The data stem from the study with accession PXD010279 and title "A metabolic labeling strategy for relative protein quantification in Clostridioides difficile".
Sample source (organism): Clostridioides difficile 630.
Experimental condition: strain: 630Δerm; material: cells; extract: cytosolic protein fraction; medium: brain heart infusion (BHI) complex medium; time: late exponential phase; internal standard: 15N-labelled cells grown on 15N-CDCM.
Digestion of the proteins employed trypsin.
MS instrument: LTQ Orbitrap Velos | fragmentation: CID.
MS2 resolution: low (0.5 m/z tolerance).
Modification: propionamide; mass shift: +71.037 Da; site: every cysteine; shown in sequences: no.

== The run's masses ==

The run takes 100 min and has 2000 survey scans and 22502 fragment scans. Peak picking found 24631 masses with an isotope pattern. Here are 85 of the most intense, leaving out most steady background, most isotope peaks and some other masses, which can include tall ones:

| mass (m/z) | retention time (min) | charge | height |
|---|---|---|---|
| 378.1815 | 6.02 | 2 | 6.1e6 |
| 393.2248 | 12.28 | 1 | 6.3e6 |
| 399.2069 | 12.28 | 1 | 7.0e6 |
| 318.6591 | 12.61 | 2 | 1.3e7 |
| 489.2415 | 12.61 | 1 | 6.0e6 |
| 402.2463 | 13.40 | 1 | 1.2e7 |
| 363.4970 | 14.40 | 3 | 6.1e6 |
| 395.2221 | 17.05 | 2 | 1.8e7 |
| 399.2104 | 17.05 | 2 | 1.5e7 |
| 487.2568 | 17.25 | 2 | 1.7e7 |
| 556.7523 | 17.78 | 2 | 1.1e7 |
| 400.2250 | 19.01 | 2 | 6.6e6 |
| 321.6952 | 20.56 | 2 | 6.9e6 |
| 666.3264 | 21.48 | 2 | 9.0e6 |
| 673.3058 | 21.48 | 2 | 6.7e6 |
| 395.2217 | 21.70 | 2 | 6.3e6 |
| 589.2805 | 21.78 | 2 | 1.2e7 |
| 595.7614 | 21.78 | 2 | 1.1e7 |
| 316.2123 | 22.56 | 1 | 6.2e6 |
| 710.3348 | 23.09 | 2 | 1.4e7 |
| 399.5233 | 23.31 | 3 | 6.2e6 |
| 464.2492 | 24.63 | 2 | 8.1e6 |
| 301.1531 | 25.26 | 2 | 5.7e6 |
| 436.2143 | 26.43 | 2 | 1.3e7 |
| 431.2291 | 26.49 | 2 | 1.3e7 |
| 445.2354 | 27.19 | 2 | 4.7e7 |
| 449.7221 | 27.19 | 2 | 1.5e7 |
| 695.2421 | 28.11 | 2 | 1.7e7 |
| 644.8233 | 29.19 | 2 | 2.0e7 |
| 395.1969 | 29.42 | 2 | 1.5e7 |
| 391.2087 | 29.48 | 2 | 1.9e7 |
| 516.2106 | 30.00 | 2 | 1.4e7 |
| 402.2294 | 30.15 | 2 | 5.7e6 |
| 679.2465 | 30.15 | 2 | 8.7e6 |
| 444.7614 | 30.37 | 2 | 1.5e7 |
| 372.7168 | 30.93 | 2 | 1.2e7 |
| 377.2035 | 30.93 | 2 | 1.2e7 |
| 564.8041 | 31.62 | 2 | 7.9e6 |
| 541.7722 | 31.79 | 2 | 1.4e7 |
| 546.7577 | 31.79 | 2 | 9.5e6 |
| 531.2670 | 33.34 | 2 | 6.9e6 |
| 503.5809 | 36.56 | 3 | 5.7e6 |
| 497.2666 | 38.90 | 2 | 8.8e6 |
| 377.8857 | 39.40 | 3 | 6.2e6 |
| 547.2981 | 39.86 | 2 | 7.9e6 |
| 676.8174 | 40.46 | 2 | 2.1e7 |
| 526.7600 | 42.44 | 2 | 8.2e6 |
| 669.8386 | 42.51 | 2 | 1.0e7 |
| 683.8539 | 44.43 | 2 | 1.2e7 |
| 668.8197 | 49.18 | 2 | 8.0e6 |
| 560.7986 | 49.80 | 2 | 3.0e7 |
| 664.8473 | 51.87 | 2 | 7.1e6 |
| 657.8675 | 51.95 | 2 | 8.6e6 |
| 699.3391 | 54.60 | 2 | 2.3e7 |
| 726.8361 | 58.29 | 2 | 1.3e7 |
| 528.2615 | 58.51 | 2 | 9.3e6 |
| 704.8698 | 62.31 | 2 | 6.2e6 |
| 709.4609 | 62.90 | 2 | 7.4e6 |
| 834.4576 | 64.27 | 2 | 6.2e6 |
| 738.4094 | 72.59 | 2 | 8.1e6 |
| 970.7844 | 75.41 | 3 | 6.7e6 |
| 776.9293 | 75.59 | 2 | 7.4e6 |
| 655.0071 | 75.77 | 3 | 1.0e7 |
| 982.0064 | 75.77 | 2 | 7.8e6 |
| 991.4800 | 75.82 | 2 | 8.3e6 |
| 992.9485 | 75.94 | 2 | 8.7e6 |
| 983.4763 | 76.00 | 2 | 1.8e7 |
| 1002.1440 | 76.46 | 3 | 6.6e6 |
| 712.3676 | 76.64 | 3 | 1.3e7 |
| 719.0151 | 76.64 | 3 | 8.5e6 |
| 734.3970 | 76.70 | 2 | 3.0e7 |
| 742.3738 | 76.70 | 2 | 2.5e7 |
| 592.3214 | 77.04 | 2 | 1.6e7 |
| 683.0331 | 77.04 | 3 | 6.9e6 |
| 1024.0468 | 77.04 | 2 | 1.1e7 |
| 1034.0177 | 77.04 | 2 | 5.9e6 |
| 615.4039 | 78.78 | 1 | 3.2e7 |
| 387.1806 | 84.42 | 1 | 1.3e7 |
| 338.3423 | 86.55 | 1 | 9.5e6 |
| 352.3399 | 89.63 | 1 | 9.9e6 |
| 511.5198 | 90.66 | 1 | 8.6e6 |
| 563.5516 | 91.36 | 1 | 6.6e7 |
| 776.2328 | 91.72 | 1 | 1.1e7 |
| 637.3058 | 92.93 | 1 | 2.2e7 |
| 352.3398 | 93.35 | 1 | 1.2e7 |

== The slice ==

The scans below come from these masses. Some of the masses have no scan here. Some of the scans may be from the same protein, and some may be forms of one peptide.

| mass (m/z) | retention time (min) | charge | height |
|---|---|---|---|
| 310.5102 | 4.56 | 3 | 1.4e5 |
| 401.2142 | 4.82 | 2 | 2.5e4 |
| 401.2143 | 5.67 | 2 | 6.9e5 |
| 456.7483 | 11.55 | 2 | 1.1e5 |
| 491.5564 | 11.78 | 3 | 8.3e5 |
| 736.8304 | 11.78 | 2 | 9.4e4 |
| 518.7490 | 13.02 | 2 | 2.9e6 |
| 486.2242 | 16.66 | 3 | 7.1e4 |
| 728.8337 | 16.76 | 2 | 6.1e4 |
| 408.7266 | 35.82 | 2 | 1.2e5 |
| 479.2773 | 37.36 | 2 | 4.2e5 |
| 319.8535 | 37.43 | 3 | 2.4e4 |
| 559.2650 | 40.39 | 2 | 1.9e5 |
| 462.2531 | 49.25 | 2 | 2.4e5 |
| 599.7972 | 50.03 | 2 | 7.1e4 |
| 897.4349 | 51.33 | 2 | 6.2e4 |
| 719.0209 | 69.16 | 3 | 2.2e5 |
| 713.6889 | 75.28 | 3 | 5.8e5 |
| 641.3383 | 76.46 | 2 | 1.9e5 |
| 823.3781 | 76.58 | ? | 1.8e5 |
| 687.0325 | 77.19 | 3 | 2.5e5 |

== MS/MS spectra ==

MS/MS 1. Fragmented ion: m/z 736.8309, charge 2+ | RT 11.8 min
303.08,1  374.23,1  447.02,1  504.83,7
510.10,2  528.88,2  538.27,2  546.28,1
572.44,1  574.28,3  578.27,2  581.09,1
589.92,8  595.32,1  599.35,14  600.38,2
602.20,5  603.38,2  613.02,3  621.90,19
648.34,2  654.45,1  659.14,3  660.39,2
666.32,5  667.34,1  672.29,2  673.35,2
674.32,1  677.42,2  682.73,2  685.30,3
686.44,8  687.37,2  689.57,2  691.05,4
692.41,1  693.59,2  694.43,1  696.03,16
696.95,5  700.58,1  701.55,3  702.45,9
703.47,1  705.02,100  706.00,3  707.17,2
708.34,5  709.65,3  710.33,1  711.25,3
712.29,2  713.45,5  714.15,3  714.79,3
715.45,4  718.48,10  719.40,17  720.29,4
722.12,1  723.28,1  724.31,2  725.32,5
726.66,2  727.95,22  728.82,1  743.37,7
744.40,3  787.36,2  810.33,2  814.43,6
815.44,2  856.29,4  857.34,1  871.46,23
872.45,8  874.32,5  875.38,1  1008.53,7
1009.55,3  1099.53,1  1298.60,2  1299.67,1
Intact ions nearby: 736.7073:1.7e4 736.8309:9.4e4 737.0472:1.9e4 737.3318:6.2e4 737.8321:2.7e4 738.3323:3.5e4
Fragment assignments:
504.83: y10^2
574.28: a5
578.27: y11^2
599.35: y5
600.38: y5 M+1
602.20: b5
603.38: b5 M+1
621.90: y12^2
659.14: b6
725.32: y7-18
727.95: prec-18^2
743.37: y7
744.40: y7 M+1
814.43: y8
815.44: y8 M+1
856.29: b9-18
857.34: b9-18 M+1
871.46: y9
872.45: y9 M+1
874.32: b9
875.38: b9 M+1
1008.53: y10
1009.55: y10 M+1
Sequences that fit:
1. TESM(ox)HGAGSPQAQR (confidence 99%)
Protein: Gamma-aminobutyrate metabolism dehydratase/isomerase [includes: 4-hydroxybutyryl-coa dehydratase vinylacetyl-coa-delta-isomerase] (abfD, Q185L4)

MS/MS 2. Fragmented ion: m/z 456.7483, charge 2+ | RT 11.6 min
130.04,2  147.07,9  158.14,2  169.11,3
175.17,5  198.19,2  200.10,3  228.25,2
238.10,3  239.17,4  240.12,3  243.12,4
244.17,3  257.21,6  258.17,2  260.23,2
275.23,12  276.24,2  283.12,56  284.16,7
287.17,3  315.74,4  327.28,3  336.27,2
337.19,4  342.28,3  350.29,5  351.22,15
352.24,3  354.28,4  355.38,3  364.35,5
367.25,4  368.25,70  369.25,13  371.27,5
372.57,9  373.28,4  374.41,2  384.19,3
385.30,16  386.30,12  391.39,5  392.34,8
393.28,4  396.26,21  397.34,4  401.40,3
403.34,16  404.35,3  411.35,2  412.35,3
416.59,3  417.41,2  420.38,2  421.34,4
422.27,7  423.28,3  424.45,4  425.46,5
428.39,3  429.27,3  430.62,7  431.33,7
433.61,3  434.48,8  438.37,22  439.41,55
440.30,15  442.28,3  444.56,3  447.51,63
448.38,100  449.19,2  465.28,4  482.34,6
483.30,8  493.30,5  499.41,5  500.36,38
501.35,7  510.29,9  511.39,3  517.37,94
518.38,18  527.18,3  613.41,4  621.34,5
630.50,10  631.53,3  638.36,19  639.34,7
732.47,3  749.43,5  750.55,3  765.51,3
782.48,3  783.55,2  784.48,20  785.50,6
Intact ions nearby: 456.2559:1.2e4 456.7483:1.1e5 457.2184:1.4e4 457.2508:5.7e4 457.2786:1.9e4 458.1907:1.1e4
Fragment assignments:
147.07: y1
169.11: b2
257.21: y2-18
275.23: y2
283.12: b3
385.30: y3-18
396.26: b4
397.34: b4 M+1
403.34: y3
404.35: y3 M+1
447.51: prec-18^2
493.30: b5-17
500.36: y4-17
501.35: y4-17 M+1
510.29: b5
511.39: b5 M+1
517.37: y4
518.38: y4 M+1
613.41: y5-17
621.34: b6-17
630.50: y5
631.53: y5 M+1
638.36: b6
639.34: b6 M+1
749.43: b7-17
750.55: b7-17 M+1
784.48: y7-17
785.50: y7-17 M+1
Sequences that fit:
1. (pyro)-QGNINQKK (confidence 99%)
Protein: Gamma-aminobutyrate metabolism dehydratase/isomerase [includes: 4-hydroxybutyryl-coa dehydratase vinylacetyl-coa-delta-isomerase] (abfD, Q185L4)

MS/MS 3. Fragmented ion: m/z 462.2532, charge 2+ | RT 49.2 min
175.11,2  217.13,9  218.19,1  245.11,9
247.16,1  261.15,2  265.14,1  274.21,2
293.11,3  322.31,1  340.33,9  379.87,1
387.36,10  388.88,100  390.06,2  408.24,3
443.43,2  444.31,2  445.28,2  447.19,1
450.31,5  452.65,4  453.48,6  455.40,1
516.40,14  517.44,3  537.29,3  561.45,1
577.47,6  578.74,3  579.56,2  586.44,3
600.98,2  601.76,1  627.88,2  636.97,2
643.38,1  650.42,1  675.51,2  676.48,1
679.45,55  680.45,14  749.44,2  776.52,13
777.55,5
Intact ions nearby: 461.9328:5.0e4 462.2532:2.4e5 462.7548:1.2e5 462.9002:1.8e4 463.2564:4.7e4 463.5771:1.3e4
Fragment assignments:
175.11: y1
217.13: a2
245.11: b2
274.21: y2
340.33: y5^2
387.36: y3
388.88: y6^2
408.24: b3
453.48: prec-18^2
516.40: y4
517.44: y4 M+1
537.29: b4
650.42: b5
679.45: y5
680.45: y5 M+1
749.44: b6
776.52: y6
777.55: y6 M+1
Sequences that fit:
1. FPYEIVR (confidence 99%)
Protein: Gamma-aminobutyrate metabolism dehydratase/isomerase [includes: 4-hydroxybutyryl-coa dehydratase vinylacetyl-coa-delta-isomerase] (abfD, Q185L4)

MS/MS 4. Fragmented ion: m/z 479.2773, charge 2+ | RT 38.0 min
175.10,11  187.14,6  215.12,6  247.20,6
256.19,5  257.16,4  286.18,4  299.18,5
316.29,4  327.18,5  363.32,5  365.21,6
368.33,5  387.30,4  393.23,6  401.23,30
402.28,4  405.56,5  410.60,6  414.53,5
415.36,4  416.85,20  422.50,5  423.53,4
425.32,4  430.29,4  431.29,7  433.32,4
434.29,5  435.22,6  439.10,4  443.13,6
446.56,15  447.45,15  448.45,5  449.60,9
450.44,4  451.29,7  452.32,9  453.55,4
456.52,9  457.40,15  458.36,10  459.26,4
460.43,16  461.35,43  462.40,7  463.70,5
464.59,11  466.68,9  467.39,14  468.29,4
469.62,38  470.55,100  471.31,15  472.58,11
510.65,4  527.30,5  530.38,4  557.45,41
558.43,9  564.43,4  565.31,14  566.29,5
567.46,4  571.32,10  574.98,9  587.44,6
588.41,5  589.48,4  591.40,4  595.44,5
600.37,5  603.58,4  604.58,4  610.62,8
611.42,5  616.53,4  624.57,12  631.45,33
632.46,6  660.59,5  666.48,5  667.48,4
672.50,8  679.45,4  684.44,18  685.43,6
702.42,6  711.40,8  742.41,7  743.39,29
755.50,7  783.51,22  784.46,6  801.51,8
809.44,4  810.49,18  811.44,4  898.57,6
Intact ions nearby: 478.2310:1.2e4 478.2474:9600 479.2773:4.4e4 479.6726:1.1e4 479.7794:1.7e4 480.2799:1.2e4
Fragment assignments:
175.10: y1
286.18: b2
387.30: y3
401.23: b3
402.28: b3 M+1
470.55: prec-18^2
557.45: y5
558.43: y5 M+1
571.32: b5
666.48: b6-18
672.50: y6
684.44: b6
685.43: b6 M+1
783.51: b7
801.51: y7
Sequences that fit:
1. REDGIIVR (confidence 99%)
Protein: Gamma-aminobutyrate metabolism dehydratase/isomerase [includes: 4-hydroxybutyryl-coa dehydratase vinylacetyl-coa-delta-isomerase] (abfD, Q185L4)

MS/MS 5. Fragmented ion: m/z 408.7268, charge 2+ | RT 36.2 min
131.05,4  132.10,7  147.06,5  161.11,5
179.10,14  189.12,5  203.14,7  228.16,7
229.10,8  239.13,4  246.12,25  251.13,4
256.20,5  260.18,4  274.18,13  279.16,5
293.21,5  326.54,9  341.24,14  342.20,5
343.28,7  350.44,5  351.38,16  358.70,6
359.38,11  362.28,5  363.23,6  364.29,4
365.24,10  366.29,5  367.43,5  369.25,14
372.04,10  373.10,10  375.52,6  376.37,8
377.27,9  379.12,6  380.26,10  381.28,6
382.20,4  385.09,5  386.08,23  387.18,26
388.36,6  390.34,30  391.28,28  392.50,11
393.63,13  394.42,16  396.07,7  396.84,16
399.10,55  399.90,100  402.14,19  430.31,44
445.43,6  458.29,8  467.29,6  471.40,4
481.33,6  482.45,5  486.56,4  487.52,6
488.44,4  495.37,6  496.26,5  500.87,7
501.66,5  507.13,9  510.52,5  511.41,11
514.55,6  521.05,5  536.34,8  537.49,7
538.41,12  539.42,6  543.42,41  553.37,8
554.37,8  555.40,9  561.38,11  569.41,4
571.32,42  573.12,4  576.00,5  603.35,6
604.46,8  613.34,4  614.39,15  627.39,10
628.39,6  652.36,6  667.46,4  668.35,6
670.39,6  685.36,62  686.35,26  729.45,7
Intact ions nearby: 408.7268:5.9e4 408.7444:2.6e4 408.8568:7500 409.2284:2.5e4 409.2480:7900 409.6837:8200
Fragment assignments:
132.10: y1
228.16: y2-18
229.10: y2-17
246.12: y2
341.24: y3-18
359.38: y3
369.25: b3-18
387.18: b3
388.36: b3 M+1
399.90: prec-18^2
430.31: y4
458.29: b4
553.37: b5-18
554.37: b5-17
571.32: b5
668.35: b6-17
670.39: y6-18
685.36: b6
686.35: b6 M+1
Sequences that fit:
1. KEEALNL (confidence 30%)
Protein: Gamma-aminobutyrate metabolism dehydratase/isomerase [includes: 4-hydroxybutyryl-coa dehydratase vinylacetyl-coa-delta-isomerase] (abfD, Q185L4), if the peptide is right

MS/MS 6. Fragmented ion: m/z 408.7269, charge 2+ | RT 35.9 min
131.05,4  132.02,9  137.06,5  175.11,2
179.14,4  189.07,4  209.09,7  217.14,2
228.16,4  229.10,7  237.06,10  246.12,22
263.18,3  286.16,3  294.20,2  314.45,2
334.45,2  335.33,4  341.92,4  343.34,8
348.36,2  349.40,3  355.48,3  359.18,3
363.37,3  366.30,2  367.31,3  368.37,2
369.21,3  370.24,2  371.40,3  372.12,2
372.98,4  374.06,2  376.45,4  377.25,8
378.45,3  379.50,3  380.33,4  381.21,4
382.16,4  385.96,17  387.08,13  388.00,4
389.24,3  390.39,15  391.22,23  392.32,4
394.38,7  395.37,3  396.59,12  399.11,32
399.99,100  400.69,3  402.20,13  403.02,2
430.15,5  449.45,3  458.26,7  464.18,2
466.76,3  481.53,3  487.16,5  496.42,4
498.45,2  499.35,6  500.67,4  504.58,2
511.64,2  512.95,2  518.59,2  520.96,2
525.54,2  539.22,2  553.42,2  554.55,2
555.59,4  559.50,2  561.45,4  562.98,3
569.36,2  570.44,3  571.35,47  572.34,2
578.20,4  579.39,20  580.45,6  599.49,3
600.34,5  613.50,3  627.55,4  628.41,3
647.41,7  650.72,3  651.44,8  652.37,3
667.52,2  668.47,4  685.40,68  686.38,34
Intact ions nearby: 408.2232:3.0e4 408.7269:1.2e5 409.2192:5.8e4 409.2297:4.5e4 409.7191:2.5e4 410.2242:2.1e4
Fragment assignments:
132.02: y1
246.12: y2
343.34: b6^2
369.21: b3-18
399.99: prec-18^2
458.26: b4
571.35: b5
572.34: b5 M+1
685.40: b6
686.38: b6 M+1
Sequences that fit:
1. KEEALNL (confidence 75%)
Protein: Gamma-aminobutyrate metabolism dehydratase/isomerase [includes: 4-hydroxybutyryl-coa dehydratase vinylacetyl-coa-delta-isomerase] (abfD, Q185L4), if the peptide is right

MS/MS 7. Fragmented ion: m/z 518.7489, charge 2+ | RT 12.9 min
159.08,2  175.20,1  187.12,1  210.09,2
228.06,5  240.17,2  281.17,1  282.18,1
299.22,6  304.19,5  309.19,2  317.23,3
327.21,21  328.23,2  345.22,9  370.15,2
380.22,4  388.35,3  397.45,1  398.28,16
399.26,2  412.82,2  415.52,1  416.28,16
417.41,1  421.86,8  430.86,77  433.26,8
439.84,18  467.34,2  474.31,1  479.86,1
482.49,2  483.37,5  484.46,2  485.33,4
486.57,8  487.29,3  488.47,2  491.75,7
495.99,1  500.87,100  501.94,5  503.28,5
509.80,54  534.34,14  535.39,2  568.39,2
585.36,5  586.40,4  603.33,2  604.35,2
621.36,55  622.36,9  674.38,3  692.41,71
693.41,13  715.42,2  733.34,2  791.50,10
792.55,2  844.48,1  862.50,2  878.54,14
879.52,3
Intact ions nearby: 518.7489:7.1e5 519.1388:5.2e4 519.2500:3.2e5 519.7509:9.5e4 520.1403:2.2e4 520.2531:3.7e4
Fragment assignments:
159.08: b2
228.06: b3-18
304.19: y2
317.23: a4
327.21: b4-18
345.22: b4
388.35: a5
398.28: b5-18
399.26: b5-18 M+1
416.28: b5
417.41: b5 M+1
430.86: y8-18^2
433.26: y3
439.84: y8^2
483.37: y9^2
485.33: b6-18
503.28: b6
509.80: prec-18^2
534.34: y4
535.39: y4 M+1
621.36: y5
622.36: y5 M+1
674.38: y6-18
692.41: y6
693.41: y6 M+1
733.34: b8
791.50: y7
792.55: y7 M+1
878.54: y8
879.52: y8 M+1
Sequences that fit:
1. ASSVASTEER (confidence 99%)
Protein: Gamma-aminobutyrate metabolism dehydratase/isomerase [includes: 4-hydroxybutyryl-coa dehydratase vinylacetyl-coa-delta-isomerase] (abfD, Q185L4)

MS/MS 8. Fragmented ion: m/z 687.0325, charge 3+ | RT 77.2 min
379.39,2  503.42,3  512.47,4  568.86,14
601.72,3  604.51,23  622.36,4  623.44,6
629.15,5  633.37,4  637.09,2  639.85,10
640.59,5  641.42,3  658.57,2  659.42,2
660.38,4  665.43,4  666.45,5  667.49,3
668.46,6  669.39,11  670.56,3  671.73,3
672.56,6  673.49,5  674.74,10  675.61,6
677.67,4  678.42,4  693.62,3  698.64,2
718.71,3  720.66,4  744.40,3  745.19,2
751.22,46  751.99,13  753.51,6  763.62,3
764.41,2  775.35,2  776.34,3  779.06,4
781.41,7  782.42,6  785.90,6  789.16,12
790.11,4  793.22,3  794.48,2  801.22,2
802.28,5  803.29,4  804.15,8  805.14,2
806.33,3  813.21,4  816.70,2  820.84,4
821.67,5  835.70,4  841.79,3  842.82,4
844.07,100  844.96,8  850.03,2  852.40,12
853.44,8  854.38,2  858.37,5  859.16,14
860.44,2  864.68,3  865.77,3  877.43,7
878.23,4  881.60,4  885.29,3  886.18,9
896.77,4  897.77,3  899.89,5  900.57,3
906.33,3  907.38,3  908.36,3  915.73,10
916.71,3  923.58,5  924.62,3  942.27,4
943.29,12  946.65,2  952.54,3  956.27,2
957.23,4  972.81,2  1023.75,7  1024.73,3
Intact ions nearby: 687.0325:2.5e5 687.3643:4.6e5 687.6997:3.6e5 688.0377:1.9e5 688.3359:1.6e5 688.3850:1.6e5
Fragment assignments:
568.86: b13^2
604.51: b14^2
639.85: b15^2
666.45: y6
667.49: y6 M+1
753.51: b8
781.41: y7
852.40: y8
853.44: y8 M+1
881.60: b10
943.29: y20-18^2
Sequences that fit:
1. VGVGDVIIGAAALAADYNGANK (confidence 90%)
Protein: Gamma-aminobutyrate metabolism dehydratase/isomerase [includes: 4-hydroxybutyryl-coa dehydratase vinylacetyl-coa-delta-isomerase] (abfD, Q185L4)

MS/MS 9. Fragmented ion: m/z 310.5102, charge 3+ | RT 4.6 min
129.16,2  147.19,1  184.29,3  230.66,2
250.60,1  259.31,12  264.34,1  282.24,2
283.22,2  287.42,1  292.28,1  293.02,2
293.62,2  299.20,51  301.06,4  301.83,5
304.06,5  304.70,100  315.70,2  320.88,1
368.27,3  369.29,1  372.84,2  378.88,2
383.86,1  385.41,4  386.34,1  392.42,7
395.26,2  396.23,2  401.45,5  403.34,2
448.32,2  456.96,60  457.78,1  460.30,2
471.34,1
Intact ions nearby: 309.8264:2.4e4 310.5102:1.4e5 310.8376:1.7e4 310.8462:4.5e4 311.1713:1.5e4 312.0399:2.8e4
Fragment assignments:
259.31: y4^2
304.70: prec-18^3
372.84: y6^2
395.26: b4-18
401.45: y7^2
Sequences that fit:
1. QGNINQKK (confidence 99%)
Protein: Gamma-aminobutyrate metabolism dehydratase/isomerase [includes: 4-hydroxybutyryl-coa dehydratase vinylacetyl-coa-delta-isomerase] (abfD, Q185L4)

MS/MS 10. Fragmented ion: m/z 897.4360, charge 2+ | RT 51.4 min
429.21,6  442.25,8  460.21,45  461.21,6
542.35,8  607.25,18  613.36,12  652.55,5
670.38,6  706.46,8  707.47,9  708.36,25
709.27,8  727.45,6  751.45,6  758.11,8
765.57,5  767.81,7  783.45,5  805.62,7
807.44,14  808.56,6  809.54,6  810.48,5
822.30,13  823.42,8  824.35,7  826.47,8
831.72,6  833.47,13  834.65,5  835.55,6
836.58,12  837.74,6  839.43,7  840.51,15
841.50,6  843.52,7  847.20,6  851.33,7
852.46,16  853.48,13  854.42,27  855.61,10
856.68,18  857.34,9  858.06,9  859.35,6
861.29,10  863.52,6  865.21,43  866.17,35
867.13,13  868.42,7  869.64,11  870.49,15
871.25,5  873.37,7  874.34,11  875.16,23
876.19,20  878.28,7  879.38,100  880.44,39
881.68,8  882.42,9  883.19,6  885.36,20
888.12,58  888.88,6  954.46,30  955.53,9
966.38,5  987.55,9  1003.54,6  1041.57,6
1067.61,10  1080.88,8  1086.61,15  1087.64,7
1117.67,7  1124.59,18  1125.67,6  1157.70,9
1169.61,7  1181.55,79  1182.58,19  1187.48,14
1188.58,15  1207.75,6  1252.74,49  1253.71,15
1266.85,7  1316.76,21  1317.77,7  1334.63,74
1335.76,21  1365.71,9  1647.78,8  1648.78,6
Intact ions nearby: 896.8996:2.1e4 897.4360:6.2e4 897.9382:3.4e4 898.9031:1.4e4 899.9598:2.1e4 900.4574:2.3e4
Fragment assignments:
429.21: b4
442.25: y4-18
460.21: y4
461.21: y4 M+1
542.35: b5
607.25: y5
613.36: b6
670.38: b7
708.36: y6
709.27: y6 M+1
727.45: b8
807.44: y7
808.56: y7 M+1
840.51: b9
841.50: b9 M+1
888.12: prec-18^2
954.46: y8
955.53: y8 M+1
987.55: b10
1067.61: y9
1086.61: b11
1087.64: b11 M+1
1124.59: y10
1125.67: y10 M+1
1169.61: b12-18
1181.55: y11
1182.58: y11 M+1
1187.48: b12
1252.74: y12
1253.71: y12 M+1
1334.63: b13
1335.76: b13 M+1
1365.71: y13
1647.78: b16
1648.78: b16 M+1
Sequences that fit:
1. LAEDIAGGLM(ox)VTM(ox)PSEK (confidence 99%)
Protein: Gamma-aminobutyrate metabolism dehydratase/isomerase [includes: 4-hydroxybutyryl-coa dehydratase vinylacetyl-coa-delta-isomerase] (abfD, Q185L4)

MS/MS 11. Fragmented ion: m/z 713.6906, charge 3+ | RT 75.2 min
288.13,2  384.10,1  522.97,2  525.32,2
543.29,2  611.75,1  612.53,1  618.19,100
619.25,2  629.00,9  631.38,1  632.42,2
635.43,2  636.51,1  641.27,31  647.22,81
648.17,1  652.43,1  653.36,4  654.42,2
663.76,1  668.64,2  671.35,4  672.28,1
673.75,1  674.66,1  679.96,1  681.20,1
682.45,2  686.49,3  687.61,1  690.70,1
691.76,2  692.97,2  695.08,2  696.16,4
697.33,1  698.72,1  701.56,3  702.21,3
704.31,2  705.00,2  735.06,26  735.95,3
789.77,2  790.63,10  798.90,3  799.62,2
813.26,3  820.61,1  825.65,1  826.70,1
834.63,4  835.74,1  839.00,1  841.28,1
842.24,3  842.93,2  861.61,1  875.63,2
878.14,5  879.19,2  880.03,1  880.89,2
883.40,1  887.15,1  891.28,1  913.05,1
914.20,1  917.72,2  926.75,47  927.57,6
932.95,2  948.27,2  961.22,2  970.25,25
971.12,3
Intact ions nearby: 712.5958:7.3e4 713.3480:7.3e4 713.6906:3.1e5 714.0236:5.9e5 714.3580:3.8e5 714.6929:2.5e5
Fragment assignments:
543.29: b6
618.19: y16^3
629.00: y10^2
641.27: y17-18^3
647.22: y17^3
671.35: b7
672.28: b7 M+1
686.49: y11^2
735.06: y12^2 or b14-18^2
798.90: y13^2
834.63: y14^2
878.14: y15^2
926.75: y16^2
970.25: y17^2
Sequences that fit:
1. SLSPSAQPDPDMFLHIVER (confidence 99%)
Protein: Gamma-aminobutyrate metabolism dehydratase/isomerase [includes: 4-hydroxybutyryl-coa dehydratase vinylacetyl-coa-delta-isomerase] (abfD, Q185L4)

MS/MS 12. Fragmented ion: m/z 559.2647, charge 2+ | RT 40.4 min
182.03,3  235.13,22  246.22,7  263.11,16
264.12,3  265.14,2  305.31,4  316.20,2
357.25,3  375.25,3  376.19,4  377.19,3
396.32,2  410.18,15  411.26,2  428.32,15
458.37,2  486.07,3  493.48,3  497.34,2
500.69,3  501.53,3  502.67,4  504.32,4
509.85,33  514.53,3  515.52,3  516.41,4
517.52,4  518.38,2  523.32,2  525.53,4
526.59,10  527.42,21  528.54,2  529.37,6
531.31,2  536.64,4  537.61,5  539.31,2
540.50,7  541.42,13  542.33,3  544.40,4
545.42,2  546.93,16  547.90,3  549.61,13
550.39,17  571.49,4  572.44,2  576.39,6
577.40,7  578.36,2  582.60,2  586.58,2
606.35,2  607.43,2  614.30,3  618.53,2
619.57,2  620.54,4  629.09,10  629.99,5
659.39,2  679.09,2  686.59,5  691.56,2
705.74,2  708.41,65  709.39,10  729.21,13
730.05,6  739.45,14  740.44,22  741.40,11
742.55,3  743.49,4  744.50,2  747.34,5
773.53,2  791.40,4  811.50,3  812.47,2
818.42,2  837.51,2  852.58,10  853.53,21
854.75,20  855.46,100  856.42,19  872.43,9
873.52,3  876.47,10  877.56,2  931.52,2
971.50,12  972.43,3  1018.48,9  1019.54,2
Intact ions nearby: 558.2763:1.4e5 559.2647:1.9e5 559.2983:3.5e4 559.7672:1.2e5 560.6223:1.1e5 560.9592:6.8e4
Fragment assignments:
235.13: a2
246.22: y2
263.11: b2
357.25: y3-18
375.25: y3
410.18: b3
411.26: b3 M+1
428.32: y7^2
504.32: y4
509.85: y8^2
539.31: b4-18
550.39: prec-18^2
614.30: b5
708.41: y6
709.39: y6 M+1
743.49: b6
744.50: b6 M+1
855.46: y7
856.42: y7 M+1
872.43: b7
873.52: b7 M+1
971.50: b8
972.43: b8 M+1
1018.48: y8
1019.54: y8 M+1
Sequences that fit:
1. VYM(ox)FGEEVK (confidence 99%)
Protein: Gamma-aminobutyrate metabolism dehydratase/isomerase [includes: 4-hydroxybutyryl-coa dehydratase vinylacetyl-coa-delta-isomerase] (abfD, Q185L4)

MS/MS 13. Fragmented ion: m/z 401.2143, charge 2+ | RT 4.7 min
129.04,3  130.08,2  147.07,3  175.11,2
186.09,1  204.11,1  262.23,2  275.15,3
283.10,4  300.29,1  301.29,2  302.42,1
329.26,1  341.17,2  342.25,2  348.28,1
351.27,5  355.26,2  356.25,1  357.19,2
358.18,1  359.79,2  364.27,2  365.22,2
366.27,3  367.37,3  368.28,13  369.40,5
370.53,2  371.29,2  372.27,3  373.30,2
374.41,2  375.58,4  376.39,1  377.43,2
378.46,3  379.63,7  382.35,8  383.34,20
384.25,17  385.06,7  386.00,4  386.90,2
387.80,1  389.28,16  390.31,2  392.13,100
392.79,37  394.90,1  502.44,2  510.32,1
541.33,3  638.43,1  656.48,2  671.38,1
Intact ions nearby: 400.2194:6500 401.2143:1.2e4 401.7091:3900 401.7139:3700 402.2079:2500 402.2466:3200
Fragment assignments:
129.04: y1-18
147.07: y1
275.15: y2
283.10: b3-17
372.27: y3-17
389.28: y3
390.31: y3 M+1
392.13: prec-18^2
Sequences that fit:
1. QGNINQK (confidence 98%)
Protein: Gamma-aminobutyrate metabolism dehydratase/isomerase [includes: 4-hydroxybutyryl-coa dehydratase vinylacetyl-coa-delta-isomerase] (abfD, Q185L4)

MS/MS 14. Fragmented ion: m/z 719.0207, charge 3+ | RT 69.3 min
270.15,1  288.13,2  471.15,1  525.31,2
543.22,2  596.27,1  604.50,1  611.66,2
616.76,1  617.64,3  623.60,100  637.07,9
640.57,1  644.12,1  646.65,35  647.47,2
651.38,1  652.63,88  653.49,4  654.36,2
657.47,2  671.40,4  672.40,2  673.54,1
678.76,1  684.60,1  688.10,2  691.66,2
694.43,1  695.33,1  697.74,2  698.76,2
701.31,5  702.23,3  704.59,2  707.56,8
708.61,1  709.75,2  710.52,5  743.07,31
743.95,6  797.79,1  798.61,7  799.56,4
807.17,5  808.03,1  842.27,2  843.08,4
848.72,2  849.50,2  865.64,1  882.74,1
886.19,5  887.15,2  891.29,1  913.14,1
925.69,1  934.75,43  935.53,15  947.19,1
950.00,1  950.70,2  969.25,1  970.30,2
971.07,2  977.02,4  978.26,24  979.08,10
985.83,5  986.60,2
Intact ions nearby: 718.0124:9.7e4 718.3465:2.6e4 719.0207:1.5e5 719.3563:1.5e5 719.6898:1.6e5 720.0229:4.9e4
Compared with scan 11, this peptide measures about 15.99 Da heavier. Shared peaks include that scan's b7. Shifted by that mass, divided by the ion's charge: that scan's y10^2 to 637.07, y13^2 to 807.17, y15^2 to 886.19, y16^2 to 934.75, y16^3 to 623.60.
Fragment assignments:
623.60: y16^3
637.07: y10^2
652.63: y17^3
671.40: b7
672.40: b7 M+1
743.07: y12^2
807.17: y13^2
886.19: y15^2
934.75: y16^2
978.26: y17^2
Sequences that fit:
1. SLSPSAQPDPDM(ox)FLHIVER (confidence 99%)
Protein: Gamma-aminobutyrate metabolism dehydratase/isomerase [includes: 4-hydroxybutyryl-coa dehydratase vinylacetyl-coa-delta-isomerase] (abfD, Q185L4)

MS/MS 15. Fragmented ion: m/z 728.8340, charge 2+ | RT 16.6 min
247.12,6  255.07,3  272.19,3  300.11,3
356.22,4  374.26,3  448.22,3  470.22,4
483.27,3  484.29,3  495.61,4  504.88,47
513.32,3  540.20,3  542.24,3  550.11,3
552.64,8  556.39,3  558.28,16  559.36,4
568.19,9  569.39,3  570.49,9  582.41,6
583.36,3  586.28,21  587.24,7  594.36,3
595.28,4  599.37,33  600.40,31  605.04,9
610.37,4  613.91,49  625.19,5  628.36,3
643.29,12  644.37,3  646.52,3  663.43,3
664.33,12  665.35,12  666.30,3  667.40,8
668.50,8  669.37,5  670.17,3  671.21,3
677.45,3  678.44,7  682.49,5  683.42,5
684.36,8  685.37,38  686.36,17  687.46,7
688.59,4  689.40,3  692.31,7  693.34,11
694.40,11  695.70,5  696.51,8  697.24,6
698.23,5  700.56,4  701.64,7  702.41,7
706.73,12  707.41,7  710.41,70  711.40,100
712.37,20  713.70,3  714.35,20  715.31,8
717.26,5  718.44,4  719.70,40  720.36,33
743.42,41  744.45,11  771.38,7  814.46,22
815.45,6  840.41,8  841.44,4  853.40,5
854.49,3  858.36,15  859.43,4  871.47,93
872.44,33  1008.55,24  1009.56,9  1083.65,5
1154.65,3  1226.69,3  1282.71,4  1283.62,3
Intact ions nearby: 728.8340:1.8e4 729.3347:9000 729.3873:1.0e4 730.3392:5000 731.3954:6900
Compared with scan 1, this peptide measures about 15.99 Da lighter. Recurring here: scan 1's y5, y7, y8, y9, y10 and y10^2. Moved by the same mass, divided by the ion's charge: scan 1's b5 to 586.28, b6 to 643.29, b9 to 858.36, y11^2 to 570.49, y12^2 to 613.91.
Fragment assignments:
300.11: b3-18
356.22: y3-18
374.26: y3
484.29: y4-18
504.88: y10^2
558.28: a5
568.19: b5-18
569.39: b5-18 M+1
570.49: y11^2
582.41: y5-17
586.28: b5
587.24: b5 M+1
599.37: y5
605.04: y12-18^2
613.91: y12^2
625.19: b6-18
643.29: b6
644.37: b6 M+1
686.36: y6
687.46: y6 M+1
714.35: b7
715.31: b7 M+1
719.70: prec-18^2
743.42: y7
744.45: y7 M+1
771.38: b8
814.46: y8
815.45: y8 M+1
840.41: b9-18
841.44: b9-18 M+1
853.40: y9-18
858.36: b9
859.43: b9 M+1
871.47: y9
872.44: y9 M+1
1008.55: y10
1009.56: y10 M+1
1154.65: b12
1226.69: y12
1282.71: b13
1283.62: b13 M+1
Sequences that fit:
1. TESMHGAGSPQAQR (confidence 99%)
Protein: Gamma-aminobutyrate metabolism dehydratase/isomerase [includes: 4-hydroxybutyryl-coa dehydratase vinylacetyl-coa-delta-isomerase] (abfD, Q185L4)

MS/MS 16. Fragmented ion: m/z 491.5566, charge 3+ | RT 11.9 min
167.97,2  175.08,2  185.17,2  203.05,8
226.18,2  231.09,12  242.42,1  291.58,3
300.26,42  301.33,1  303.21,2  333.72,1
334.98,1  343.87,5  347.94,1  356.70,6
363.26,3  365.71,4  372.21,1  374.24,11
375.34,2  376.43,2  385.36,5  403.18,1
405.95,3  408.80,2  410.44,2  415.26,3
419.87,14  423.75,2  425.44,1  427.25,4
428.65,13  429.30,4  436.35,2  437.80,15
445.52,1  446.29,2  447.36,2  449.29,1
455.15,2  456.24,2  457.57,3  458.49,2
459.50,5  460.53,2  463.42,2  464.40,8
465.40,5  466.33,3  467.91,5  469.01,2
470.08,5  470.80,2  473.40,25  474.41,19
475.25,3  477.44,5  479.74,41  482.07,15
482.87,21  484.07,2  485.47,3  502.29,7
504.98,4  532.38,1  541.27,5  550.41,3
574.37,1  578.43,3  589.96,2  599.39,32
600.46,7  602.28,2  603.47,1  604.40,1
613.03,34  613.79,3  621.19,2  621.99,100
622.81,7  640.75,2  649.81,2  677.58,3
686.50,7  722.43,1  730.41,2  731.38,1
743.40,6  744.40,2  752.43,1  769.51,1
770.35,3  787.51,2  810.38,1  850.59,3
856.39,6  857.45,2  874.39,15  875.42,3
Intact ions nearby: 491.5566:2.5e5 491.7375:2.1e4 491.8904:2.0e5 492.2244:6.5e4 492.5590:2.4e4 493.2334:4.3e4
Same neutral mass as scan 1, at another charge and at about the same time. Recurring here: scan 1's b5, b9, y5, y7, y11^2 and y12^2.
Fragment assignments:
203.05: a2
231.09: b2
300.26: y5^2
303.21: y2
365.71: b7^2
374.24: y3
375.34: y3 M+1
428.65: b9-18^2
436.35: y9^2
437.80: b9^2
502.29: y4
578.43: y11^2
599.39: y5
600.46: y5 M+1
602.28: b5
613.03: y12-18^2
621.99: y12^2
730.41: b7
731.38: b7 M+1
743.40: y7
744.40: y7 M+1
856.39: b9-18
857.45: b9-18 M+1
874.39: b9
875.42: b9 M+1
Sequences that fit:
1. TESM(ox)HGAGSPQAQR (confidence 99%)
Protein: Gamma-aminobutyrate metabolism dehydratase/isomerase [includes: 4-hydroxybutyryl-coa dehydratase vinylacetyl-coa-delta-isomerase] (abfD, Q185L4)

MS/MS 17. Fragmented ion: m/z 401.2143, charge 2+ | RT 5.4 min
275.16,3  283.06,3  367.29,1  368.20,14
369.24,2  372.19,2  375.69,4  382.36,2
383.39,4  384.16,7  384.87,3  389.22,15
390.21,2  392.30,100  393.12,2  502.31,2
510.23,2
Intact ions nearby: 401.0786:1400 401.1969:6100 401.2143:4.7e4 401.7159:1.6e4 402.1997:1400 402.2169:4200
Fragment assignments:
275.16: y2
283.06: b3-17
372.19: y3-17
389.22: y3
390.21: y3 M+1
392.30: prec-18^2
Sequences that fit:
1. QGNINQK (confidence 99%)
Protein: Gamma-aminobutyrate metabolism dehydratase/isomerase [includes: 4-hydroxybutyryl-coa dehydratase vinylacetyl-coa-delta-isomerase] (abfD, Q185L4)

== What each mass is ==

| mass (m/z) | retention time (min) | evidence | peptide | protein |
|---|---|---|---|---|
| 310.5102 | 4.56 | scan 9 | QGNINQKK | abfD |
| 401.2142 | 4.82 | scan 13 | QGNINQK | abfD |
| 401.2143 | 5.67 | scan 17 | QGNINQK | abfD |
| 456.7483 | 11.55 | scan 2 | (pyro)-QGNINQKK | abfD |
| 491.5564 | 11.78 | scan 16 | TESM(ox)HGAGSPQAQR | abfD |
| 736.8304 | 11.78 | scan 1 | TESM(ox)HGAGSPQAQR | abfD |
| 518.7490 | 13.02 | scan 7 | ASSVASTEER | abfD |
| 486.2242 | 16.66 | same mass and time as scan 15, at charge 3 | TESMHGAGSPQAQR | abfD |
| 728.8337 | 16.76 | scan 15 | TESMHGAGSPQAQR | abfD |
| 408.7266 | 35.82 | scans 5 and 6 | KEEALNL (uncertain) | abfD, if the peptide is right |
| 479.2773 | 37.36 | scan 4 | REDGIIVR | abfD |
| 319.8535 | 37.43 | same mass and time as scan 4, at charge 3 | REDGIIVR | abfD |
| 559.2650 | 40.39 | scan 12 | VYM(ox)FGEEVK | abfD |
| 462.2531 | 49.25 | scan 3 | FPYEIVR | abfD |
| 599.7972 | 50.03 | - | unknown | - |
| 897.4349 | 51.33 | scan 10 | LAEDIAGGLM(ox)VTM(ox)PSEK | abfD |
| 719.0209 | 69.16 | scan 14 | SLSPSAQPDPDM(ox)FLHIVER | abfD |
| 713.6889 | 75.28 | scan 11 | SLSPSAQPDPDMFLHIVER | abfD |
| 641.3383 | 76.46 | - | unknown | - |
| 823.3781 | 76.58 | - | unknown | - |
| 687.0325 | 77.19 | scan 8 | VGVGDVIIGAAALAADYNGANK | abfD |

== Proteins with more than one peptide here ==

- Scans 1, 2, 3, 4, 7, 8, 9, 10, 11, 12, 13, 14, 15, 16 and 17: 10 peptides of Gamma-aminobutyrate metabolism dehydratase/isomerase [includes: 4-hydroxybutyryl-coa dehydratase vinylacetyl-coa-delta-isomerase] (abfD, Q185L4). These scans cover residues 20-28, 158-184, 302-323, 377-400, 425-434, 455-468 and 474-481 of its 498 residues. Scans 5 and 6 may belong here too.